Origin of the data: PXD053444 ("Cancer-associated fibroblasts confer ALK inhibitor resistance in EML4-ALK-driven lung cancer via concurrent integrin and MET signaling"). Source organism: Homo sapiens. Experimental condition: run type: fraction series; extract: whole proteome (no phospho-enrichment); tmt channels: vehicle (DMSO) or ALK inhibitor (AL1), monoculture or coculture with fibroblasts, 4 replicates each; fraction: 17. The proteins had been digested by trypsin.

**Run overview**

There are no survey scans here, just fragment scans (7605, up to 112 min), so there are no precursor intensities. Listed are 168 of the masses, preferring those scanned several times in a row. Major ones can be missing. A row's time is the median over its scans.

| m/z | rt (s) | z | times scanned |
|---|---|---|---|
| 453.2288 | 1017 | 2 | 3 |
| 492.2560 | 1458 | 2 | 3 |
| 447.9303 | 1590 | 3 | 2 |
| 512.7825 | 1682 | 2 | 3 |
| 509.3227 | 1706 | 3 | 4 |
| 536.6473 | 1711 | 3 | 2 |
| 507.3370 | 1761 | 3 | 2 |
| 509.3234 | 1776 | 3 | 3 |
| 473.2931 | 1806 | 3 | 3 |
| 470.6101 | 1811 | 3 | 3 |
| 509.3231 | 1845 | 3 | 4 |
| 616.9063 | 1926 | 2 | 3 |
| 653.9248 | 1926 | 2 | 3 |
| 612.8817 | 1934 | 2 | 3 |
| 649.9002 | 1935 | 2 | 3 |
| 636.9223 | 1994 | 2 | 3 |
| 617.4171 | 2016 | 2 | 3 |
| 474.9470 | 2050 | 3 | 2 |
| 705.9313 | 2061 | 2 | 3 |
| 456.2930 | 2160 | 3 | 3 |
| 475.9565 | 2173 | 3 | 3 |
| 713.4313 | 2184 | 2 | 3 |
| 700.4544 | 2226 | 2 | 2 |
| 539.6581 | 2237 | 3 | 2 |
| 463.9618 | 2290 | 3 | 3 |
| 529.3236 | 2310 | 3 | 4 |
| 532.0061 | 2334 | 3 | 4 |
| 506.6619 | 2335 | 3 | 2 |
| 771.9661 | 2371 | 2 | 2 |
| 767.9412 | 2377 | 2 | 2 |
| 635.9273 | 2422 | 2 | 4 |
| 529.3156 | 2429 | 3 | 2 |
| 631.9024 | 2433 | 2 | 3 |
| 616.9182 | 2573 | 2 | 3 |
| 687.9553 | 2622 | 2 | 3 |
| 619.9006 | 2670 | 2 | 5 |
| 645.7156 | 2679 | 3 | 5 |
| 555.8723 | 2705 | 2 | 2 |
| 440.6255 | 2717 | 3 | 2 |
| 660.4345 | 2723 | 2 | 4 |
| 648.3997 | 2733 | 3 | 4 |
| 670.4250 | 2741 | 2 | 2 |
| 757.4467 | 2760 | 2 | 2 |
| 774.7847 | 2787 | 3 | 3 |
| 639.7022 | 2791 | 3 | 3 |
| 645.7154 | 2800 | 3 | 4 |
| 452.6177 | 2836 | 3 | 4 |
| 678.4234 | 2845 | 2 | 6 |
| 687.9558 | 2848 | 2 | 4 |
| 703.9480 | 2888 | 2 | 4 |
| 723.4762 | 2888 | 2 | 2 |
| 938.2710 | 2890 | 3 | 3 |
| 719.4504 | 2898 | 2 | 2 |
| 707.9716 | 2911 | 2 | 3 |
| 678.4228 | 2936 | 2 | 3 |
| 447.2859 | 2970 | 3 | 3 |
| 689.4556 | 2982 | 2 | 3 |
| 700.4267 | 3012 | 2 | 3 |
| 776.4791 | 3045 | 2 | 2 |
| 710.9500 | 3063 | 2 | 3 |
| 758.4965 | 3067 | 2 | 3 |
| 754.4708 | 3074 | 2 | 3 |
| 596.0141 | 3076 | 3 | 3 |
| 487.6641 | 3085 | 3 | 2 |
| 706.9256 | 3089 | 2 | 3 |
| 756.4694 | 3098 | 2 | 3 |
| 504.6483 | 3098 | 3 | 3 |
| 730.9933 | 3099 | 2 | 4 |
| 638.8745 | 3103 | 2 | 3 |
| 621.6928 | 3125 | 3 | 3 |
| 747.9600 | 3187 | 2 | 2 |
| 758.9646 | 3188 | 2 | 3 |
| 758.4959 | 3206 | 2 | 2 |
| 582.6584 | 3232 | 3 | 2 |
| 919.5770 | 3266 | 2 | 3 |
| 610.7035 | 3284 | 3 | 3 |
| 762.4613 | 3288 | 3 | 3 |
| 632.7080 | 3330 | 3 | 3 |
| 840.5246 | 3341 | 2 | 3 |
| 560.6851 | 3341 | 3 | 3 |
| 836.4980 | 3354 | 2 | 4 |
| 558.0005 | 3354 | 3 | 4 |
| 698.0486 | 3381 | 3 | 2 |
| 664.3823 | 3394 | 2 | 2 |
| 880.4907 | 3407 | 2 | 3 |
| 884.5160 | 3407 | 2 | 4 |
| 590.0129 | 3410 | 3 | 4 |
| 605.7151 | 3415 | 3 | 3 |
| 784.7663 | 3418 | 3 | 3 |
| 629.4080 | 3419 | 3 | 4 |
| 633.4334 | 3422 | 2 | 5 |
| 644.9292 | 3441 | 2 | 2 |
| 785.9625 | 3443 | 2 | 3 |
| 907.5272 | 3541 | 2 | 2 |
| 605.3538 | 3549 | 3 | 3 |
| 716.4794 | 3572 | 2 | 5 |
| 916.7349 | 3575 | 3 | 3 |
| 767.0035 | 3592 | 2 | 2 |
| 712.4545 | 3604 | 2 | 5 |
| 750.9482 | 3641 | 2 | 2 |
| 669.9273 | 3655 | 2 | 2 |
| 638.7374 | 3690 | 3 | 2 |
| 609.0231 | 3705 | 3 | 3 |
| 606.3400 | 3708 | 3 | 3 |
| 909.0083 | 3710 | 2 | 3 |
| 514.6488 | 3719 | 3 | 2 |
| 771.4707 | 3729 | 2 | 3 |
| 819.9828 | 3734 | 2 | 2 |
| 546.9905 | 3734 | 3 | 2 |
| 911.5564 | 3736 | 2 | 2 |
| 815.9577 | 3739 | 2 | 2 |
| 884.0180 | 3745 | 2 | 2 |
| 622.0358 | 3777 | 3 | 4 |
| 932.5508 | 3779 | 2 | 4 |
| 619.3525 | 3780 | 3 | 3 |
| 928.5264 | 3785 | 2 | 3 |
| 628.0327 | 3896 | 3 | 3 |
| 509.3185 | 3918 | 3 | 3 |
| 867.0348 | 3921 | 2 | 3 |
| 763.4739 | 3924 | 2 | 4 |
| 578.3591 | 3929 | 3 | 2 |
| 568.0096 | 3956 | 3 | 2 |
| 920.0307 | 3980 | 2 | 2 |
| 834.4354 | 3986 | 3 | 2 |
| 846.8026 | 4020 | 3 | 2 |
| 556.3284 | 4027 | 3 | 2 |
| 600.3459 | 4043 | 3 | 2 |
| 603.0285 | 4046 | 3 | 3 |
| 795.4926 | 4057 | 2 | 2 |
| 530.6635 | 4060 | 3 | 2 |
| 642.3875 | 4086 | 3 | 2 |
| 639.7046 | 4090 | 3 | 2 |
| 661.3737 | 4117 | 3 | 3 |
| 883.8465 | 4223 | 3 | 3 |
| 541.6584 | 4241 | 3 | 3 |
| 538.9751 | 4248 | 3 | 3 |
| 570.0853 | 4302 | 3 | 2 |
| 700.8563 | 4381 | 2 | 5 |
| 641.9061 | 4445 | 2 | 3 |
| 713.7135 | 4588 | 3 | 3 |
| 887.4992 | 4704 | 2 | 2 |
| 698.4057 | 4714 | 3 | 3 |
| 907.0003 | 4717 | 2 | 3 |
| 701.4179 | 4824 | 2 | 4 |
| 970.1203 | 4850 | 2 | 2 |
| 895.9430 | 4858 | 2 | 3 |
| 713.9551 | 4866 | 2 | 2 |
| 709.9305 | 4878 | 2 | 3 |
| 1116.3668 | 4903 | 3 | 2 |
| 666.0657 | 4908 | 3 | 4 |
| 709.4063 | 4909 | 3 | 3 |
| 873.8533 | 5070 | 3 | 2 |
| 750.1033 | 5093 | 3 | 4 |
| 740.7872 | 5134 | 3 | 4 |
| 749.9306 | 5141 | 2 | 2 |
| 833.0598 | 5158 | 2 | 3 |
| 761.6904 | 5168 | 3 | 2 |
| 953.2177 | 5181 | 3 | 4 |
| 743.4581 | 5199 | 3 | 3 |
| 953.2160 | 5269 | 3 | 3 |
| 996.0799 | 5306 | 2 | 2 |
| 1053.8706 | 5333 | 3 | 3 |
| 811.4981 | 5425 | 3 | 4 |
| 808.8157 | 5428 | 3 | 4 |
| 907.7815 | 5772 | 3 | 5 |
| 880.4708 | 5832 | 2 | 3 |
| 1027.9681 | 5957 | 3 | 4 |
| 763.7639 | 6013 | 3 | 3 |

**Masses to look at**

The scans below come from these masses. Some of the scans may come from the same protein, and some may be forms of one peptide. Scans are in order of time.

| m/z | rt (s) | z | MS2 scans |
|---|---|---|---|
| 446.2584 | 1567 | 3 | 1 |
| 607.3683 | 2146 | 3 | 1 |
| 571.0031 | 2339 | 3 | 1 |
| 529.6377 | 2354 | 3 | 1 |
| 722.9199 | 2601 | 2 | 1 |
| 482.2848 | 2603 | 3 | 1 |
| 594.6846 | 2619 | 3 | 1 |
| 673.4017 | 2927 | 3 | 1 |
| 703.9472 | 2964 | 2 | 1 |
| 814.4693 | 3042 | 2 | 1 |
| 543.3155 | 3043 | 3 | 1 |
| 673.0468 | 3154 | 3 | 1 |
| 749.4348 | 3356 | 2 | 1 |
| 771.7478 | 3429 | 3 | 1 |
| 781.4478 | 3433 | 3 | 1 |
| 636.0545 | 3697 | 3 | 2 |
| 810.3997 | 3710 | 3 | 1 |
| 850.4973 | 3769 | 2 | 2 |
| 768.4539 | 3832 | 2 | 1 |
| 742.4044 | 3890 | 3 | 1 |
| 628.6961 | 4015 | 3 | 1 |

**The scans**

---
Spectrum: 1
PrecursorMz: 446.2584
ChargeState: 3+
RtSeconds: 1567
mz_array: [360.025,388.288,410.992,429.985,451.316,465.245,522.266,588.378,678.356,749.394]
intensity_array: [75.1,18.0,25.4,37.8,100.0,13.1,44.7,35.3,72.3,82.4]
Top hit: (+304.21)-C(+57.02)GVGAHK(+304.21)
Match confidence: very strong
Assigned peaks:
  451.32 y1
  465.25 b1
  522.27 b2
  588.38 y2
  678.36 b4
  749.39 b5

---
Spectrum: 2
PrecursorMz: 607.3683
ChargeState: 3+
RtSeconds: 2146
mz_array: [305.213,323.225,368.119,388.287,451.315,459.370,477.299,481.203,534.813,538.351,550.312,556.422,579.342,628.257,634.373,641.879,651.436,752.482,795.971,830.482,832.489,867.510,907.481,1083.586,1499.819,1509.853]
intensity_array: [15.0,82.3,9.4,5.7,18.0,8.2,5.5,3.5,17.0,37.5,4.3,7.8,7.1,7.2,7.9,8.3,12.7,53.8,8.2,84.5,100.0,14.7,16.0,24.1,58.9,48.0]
Top hit: (+304.21)-K(+304.21)SEDTISK(+304.21)
Match confidence: very strong
Assigned peaks:
  305.21 cleaved tag
  477.30 b3++
  534.81 b4++
  538.35 y2
  641.88 b6++
  651.44 y3
  752.48 y4
  867.51 y5
  1083.59 y7

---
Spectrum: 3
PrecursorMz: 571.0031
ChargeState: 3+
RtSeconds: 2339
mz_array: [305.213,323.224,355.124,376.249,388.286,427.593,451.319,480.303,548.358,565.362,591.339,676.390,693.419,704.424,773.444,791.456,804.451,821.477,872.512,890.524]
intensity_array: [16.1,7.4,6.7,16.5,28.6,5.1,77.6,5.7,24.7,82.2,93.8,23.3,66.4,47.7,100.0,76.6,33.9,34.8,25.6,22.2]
Top hit: (+304.21)-ASQLSVQQNK(+304.21)
Match confidence: very strong
Assigned peaks:
  305.21 cleaved tag
  376.25 b1
  451.32 y1
  565.36 y2
  591.34 b3
  676.39 y3-NH3
  693.42 y3
  704.42 b4
  773.44 b5-H2O
  791.46 b5
  804.45 y4-NH3
  821.48 y4
  872.51 b6-H2O
  890.52 b6

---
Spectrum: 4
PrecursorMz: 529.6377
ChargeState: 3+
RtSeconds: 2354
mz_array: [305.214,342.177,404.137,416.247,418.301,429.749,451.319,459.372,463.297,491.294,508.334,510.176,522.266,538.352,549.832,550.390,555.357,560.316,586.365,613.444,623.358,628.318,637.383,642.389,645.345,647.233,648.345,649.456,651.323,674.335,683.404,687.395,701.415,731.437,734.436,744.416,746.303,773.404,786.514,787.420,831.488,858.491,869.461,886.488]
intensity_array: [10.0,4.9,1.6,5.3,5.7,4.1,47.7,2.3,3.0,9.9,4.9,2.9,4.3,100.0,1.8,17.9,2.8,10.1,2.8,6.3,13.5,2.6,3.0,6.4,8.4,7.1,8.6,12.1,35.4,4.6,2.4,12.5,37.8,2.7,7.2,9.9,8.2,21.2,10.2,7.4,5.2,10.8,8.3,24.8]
Top hit: VNQFRQLYSK(+304.21)
Match confidence: very strong
Assigned peaks:
  305.21 cleaved tag
  342.18 b3
  451.32 y1
  538.35 y2
  549.83 y6++
  628.32 b5-NH3
  645.35 b5
  683.40 y3-H2O
  687.40 y8++
  701.42 y3
  744.42 y9++
  773.40 b6
  858.49 a7
  869.46 b7-NH3
  886.49 b7

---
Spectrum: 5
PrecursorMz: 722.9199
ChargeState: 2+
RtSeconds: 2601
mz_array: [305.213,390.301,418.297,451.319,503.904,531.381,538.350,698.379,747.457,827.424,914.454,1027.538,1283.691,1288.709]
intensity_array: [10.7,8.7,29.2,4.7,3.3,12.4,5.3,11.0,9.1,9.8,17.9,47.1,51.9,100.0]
Top hit: (+304.21)-IISEC(+57.02)SK(+304.21)
Match confidence: very strong
Assigned peaks:
  305.21 cleaved tag
  390.30 a1
  418.30 b1
  451.32 y1
  531.38 b2
  538.35 y2
  698.38 y3
  747.46 b4
  827.42 y4
  914.45 y5
  1027.54 y6

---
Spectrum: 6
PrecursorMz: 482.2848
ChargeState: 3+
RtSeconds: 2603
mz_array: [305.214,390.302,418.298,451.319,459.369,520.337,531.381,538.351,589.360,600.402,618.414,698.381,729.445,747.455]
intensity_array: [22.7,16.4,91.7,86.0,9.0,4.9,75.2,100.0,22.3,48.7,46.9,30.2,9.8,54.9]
The same neutral mass as scan 5, in a different charge state and at about the same time. Shared peaks include that scan's b1, b2, b4, y1, y2 and y3.
Top hit: (+304.21)-IISEC(+57.02)SK(+304.21)
Match confidence: strong
Assigned peaks:
  305.21 cleaved tag
  390.30 a1
  418.30 b1
  451.32 y1
  520.34 y2-H2O
  531.38 b2
  538.35 y2
  600.40 b3-H2O
  618.41 b3
  698.38 y3
  729.45 b4-H2O
  747.46 b4

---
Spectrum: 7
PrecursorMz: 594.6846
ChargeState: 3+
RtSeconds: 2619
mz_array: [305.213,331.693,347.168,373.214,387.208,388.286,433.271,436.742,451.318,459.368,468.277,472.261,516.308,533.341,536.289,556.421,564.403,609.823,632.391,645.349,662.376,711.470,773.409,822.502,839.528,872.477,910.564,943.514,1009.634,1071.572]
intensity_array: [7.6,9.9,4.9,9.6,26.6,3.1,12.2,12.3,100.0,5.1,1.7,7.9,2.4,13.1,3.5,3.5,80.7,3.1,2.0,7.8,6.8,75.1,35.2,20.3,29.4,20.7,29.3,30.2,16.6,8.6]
Top hit: (+304.21)-PLM(+15.99)PSPQFIK(+304.21)
Match confidence: very strong
Assigned peaks:
  305.21 cleaved tag
  451.32 y1
  564.40 y2
  662.38 b3
  711.47 y3
  822.50 y4-NH3
  839.53 y4
  943.51 b6
  1071.57 b7

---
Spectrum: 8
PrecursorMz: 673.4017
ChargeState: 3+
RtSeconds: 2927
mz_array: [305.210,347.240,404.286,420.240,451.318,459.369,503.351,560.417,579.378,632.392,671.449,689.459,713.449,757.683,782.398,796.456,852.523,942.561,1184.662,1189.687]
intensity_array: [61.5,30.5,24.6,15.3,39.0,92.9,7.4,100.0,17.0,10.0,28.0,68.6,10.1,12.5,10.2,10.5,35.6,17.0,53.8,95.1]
Top hit: no peptide assigned

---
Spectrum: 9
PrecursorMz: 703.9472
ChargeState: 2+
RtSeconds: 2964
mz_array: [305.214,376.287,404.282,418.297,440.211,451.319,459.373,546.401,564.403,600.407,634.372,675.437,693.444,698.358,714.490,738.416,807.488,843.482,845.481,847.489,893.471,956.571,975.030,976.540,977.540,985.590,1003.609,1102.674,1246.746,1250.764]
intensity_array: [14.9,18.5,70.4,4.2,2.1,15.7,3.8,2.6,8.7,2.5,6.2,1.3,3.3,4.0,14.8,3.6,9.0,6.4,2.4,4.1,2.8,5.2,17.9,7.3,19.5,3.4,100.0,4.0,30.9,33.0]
Top hit: (+304.21)-VPVNELK(+304.21)
Match confidence: very strong
Assigned peaks:
  305.21 cleaved tag
  376.29 a1
  404.28 b1
  440.21 PVNE internal
  451.32 y1
  564.40 y2
  600.41 b3
  675.44 y3-H2O
  693.44 y3
  807.49 y4
  843.48 b5
  956.57 b6
  985.59 y6-H2O
  1003.61 y6

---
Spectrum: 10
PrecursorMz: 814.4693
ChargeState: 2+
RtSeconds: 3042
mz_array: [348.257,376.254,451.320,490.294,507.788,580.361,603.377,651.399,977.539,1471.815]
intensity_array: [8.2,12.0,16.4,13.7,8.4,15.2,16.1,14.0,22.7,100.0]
Top hit: (+304.21)-ANLC(+57.02)TLAEK(+304.21)
Match confidence: very strong
Assigned peaks:
  348.26 a1
  376.25 b1
  451.32 y1
  490.29 b2
  580.36 y2
  603.38 b3
  651.40 y3
  977.54 b6

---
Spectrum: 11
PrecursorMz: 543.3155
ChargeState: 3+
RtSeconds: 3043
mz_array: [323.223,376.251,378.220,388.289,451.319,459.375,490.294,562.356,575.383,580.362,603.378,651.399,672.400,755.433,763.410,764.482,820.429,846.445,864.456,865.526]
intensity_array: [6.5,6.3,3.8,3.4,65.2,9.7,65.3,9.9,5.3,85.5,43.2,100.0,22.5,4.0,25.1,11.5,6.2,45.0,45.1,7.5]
Same neutral mass as scan 10, at another charge and at about the same time. Shared peaks include scan 10's b1, b2, b3, y1, y2 and y3.
Top hit: (+304.21)-ANLC(+57.02)TLAEK(+304.21)
Match confidence: very strong
Assigned peaks:
  376.25 b1
  451.32 y1
  490.29 b2
  562.36 y2-H2O
  575.38 a3
  580.36 y2
  603.38 b3
  651.40 y3
  763.41 b4
  764.48 y4
  846.45 b5-H2O
  864.46 b5
  865.53 y5

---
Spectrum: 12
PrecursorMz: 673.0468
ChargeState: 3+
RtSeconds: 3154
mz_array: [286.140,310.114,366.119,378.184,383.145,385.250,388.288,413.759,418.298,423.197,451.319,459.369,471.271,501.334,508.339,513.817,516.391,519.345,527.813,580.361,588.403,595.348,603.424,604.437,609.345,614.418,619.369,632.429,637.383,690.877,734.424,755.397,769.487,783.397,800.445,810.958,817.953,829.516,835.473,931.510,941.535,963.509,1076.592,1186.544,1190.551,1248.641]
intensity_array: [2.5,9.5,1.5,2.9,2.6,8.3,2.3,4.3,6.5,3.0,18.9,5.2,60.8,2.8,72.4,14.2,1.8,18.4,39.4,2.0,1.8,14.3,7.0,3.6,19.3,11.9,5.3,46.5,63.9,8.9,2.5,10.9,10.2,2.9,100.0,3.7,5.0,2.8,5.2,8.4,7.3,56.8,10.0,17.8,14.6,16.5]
Top hit: (+304.21)-LTIHGDLYYEGK(+304.21)
Match confidence: very strong
Assigned peaks:
  286.14 GDL internal
  310.11 HGD internal
  385.25 b4++
  413.76 b5++
  418.30 b1
  423.20 IHGD internal
  451.32 y1
  471.27 b6++
  501.33 b2-H2O
  508.34 y2
  519.35 b2
  527.81 b7++
  604.44 a3
  609.35 b8++
  614.42 b3-H2O
  619.37 y3-H2O
  632.43 b3
  637.38 y3
  690.88 b9++
  755.40 b10++
  769.49 b4
  800.45 y4
  941.54 b6
  963.51 y5
  1076.59 y6
  1248.64 y8

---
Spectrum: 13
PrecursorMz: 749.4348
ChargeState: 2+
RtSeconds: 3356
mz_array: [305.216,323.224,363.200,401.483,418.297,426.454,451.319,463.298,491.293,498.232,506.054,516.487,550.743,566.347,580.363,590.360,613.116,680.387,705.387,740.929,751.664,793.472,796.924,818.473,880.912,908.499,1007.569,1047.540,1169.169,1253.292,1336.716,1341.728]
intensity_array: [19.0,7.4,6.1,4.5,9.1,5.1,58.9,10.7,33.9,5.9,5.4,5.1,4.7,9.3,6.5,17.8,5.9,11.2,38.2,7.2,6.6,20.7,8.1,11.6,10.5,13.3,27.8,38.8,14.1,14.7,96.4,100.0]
Top hit: (+304.21)-WVDINDK(+304.21)
Match confidence: very strong
Assigned peaks:
  305.22 cleaved tag
  451.32 y1
  463.30 a1
  491.29 b1
  566.35 y2
  590.36 b2
  680.39 y3
  705.39 b3
  793.47 y4
  818.47 b4
  908.50 y5
  1007.57 y6
  1047.54 b6

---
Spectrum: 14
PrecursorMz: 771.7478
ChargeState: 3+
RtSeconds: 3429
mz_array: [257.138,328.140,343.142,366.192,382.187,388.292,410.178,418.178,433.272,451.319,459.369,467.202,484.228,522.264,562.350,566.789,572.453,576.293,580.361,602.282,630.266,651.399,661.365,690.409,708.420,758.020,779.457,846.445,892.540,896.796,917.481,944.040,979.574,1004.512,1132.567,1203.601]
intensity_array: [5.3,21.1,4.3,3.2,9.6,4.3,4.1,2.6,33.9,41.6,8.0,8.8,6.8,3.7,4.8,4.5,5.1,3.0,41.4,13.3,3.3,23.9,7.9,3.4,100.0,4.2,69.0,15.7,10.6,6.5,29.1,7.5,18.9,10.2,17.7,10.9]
Top hit: (+304.21)-QPMNAASGAAMSLAGAEK(+304.21)
Match confidence: very strong
Assigned peaks:
  343.14 PMN internal
  433.27 b1
  451.32 y1
  562.35 y2-H2O
  580.36 y2
  651.40 y3
  661.37 b3
  690.41 y4-H2O
  708.42 y4
  779.46 y5
  846.45 b5
  892.54 y6
  917.48 b6
  979.57 y7
  1004.51 b7
  1132.57 b9
  1203.60 b10

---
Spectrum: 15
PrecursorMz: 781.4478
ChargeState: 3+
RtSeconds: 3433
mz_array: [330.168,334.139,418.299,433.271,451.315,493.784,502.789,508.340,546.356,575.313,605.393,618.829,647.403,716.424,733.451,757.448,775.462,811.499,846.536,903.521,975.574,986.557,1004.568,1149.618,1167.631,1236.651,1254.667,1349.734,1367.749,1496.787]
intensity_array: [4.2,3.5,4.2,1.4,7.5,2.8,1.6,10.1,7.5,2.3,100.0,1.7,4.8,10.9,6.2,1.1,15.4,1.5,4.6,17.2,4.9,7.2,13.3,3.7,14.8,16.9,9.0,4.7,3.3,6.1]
Top hit: (+304.21)-LQTQQTYSIELQPGK(+304.21)
Match confidence: very strong
Assigned peaks:
  330.17 SIE internal
  418.30 b1
  451.32 y1
  508.34 y2
  546.36 b2
  605.39 y3
  647.40 b3
  716.42 y4-NH3
  733.45 y4
  757.45 b4-H2O
  775.46 b4
  846.54 y5
  903.52 b5
  975.57 y6
  986.56 b6-H2O
  1004.57 b6
  1149.62 b7-H2O
  1167.63 b7
  1236.65 b8-H2O
  1254.67 b8
  1349.73 b9-H2O
  1367.75 b9
  1496.79 b10

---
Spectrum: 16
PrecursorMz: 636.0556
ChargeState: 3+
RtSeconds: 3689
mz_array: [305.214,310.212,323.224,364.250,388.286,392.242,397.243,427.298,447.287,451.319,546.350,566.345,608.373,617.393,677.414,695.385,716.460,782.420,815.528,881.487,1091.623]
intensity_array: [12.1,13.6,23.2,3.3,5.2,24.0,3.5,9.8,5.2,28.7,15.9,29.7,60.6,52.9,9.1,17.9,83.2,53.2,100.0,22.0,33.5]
Top hit: (+304.21)-AAVAVVPLVSEDK(+304.21)
Match confidence: very strong
Assigned peaks:
  305.21 cleaved tag
  310.21 VPL internal
  397.24 PLVS internal
  447.29 b2
  451.32 y1
  546.35 b3
  566.35 y2
  617.39 b4
  695.39 y3
  716.46 b5
  782.42 y4
  815.53 b6
  881.49 y5
  1091.62 y7

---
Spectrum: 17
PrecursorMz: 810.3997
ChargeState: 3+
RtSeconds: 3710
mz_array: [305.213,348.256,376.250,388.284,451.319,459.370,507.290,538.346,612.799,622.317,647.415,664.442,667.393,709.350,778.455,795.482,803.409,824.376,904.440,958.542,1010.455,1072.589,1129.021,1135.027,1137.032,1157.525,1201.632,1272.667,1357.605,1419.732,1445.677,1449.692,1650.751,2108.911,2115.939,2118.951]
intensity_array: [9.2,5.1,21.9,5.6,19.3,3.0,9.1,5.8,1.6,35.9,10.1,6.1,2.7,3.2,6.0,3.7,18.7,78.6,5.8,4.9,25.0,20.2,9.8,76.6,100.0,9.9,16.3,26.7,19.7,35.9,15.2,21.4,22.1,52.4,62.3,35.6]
Top hit: (+304.21)-AMDSDWFAENYMGRK(+304.21)
Match confidence: very strong
Assigned peaks:
  305.21 cleaved tag
  348.26 a1
  376.25 b1
  451.32 y1
  507.29 b2
  622.32 b3
  647.42 y3-NH3
  664.44 y3
  709.35 b4
  778.46 y4-NH3
  795.48 y4
  803.41 y10++
  824.38 b5
  904.44 y12++
  958.54 y5
  1010.46 b6
  1072.59 y6
  1157.53 b7
  1201.63 y7
  1272.67 y8
  1357.61 b9
  1419.73 y9

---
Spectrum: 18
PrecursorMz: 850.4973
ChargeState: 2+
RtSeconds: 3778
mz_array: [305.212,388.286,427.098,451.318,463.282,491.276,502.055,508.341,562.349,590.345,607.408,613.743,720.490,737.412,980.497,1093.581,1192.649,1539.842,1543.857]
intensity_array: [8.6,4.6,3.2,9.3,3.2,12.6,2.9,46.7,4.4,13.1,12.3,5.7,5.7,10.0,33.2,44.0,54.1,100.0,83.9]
Top hit: (+304.21)-GEVFNELVGK(+304.21)
Match confidence: very strong
Assigned peaks:
  305.21 cleaved tag
  451.32 y1
  463.28 a2
  491.28 b2
  508.34 y2
  562.35 a3
  590.35 b3
  607.41 y3
  720.49 y4
  737.41 b4
  980.50 b6
  1093.58 b7
  1192.65 b8

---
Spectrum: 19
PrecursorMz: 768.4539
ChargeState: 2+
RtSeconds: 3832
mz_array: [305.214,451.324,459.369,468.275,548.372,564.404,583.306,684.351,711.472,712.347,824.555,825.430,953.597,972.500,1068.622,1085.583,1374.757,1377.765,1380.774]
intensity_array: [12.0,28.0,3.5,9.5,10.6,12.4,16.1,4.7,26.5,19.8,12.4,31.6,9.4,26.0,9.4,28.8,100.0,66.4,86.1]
Top hit: (+304.21)-YDEIFLK(+304.21)
Match confidence: very strong
Assigned peaks:
  305.21 cleaved tag
  451.32 y1
  468.28 b1
  564.40 y2
  583.31 b2
  684.35 a3
  711.47 y3
  712.35 b3
  824.56 y4
  825.43 b4
  953.60 y5
  972.50 b5
  1068.62 y6
  1085.58 b6

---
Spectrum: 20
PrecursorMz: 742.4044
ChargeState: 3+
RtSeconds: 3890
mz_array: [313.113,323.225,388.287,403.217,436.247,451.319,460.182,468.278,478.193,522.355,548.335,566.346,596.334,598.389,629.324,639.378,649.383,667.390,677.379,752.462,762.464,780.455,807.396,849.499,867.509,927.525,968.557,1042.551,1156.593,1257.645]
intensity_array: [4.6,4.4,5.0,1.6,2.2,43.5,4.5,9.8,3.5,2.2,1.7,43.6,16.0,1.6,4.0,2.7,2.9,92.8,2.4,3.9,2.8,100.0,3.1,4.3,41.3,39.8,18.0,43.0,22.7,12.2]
Top hit: (+304.21)-YQAIFDNTTSLTDK(+304.21)
Match confidence: very strong
Assigned peaks:
  403.22 TTSL internal
  451.32 y1
  468.28 b1
  478.19 FDNT internal
  548.34 y2-H2O
  566.35 y2
  596.33 b2
  639.38 a3
  649.38 y3-H2O
  667.39 y3
  752.46 a4
  762.46 y4-H2O
  780.46 b4
  849.50 y5-H2O
  867.51 y5
  927.53 b5
  968.56 y6
  1042.55 b6
  1156.59 b7
  1257.65 b8

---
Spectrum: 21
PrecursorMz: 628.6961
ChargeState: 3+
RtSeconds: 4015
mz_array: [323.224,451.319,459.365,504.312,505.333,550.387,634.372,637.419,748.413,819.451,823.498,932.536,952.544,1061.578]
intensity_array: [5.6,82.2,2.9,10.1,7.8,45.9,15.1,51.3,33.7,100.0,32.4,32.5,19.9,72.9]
Top hit: (+304.21)-SLENAIEWSVK(+304.21)
Match confidence: very strong
Assigned peaks:
  451.32 y1
  505.33 b2
  550.39 y2
  634.37 b3
  637.42 y3
  748.41 b4
  819.45 b5
  823.50 y4
  932.54 b6
  952.54 y5
  1061.58 b7

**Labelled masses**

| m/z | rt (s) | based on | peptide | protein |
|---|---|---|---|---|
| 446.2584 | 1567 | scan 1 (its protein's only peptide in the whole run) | (+304.21)-C(+57.02)GVGAHK(+304.21) | VAV2 (rests on one peptide) |
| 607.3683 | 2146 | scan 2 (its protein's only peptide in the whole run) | (+304.21)-K(+304.21)SEDTISK(+304.21) | IFI16 (rests on one peptide) |
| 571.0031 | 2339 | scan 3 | (+304.21)-ASQLSVQQNK(+304.21) | ZC3H11A (or a close relative) |
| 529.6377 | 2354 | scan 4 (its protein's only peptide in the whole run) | VNQFRQLYSK(+304.21) | PSMD1 (rests on one peptide) |
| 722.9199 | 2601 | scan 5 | (+304.21)-IISEC(+57.02)SK(+304.21) | TOMM70 |
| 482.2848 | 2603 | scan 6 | (+304.21)-IISEC(+57.02)SK(+304.21) | TOMM70 |
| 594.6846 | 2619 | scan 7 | (+304.21)-PLM(+15.99)PSPQFIK(+304.21) | TOMM70 |
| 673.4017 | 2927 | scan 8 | unknown | - |
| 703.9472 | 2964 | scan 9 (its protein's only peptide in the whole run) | (+304.21)-VPVNELK(+304.21) | MRPL19 (rests on one peptide) |
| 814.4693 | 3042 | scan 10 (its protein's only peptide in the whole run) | (+304.21)-ANLC(+57.02)TLAEK(+304.21) | FAS (rests on one peptide) |
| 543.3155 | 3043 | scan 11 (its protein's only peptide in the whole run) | (+304.21)-ANLC(+57.02)TLAEK(+304.21) | FAS (rests on one peptide) |
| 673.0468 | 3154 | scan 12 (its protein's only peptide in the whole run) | (+304.21)-LTIHGDLYYEGK(+304.21) | SF3B2 (rests on one peptide) |
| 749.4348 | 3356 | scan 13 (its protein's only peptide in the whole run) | (+304.21)-WVDINDK(+304.21) | NUDT9 (rests on one peptide) |
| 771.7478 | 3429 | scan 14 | (+304.21)-QPMNAASGAAMSLAGAEK(+304.21) | SLC3A2 |
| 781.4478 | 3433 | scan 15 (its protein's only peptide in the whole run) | (+304.21)-LQTQQTYSIELQPGK(+304.21) | MANBA (rests on one peptide) |
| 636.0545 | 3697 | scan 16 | (+304.21)-AAVAVVPLVSEDK(+304.21) | ZC3H11A |
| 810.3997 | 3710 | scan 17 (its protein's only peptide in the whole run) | (+304.21)-AMDSDWFAENYMGRK(+304.21) | HADHB (rests on one peptide) |
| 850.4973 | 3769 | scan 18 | (+304.21)-GEVFNELVGK(+304.21) | ITGB1 |
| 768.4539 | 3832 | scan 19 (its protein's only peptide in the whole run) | (+304.21)-YDEIFLK(+304.21) | EPS15 (rests on one peptide) |
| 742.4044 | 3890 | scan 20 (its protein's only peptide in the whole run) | (+304.21)-YQAIFDNTTSLTDK(+304.21) | RIPK1 (rests on one peptide) |
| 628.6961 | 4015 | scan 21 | (+304.21)-SLENAIEWSVK(+304.21) | PPME1 |

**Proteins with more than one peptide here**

- Scans 3 and 16: 2 peptides of Zinc finger CCCH domain-containing protein 11A (ZC3H11A, O75152). These scans cover residues 115-124 and 700-712 of its 810 residues. 1 of the peptides could also come from a close relative.
- Scans 5, 6 and 7: 2 peptides of Mitochondrial import receptor subunit TOM70 (TOMM70, O94826). These scans cover residues 249-258 and 313-319 of its 608 residues.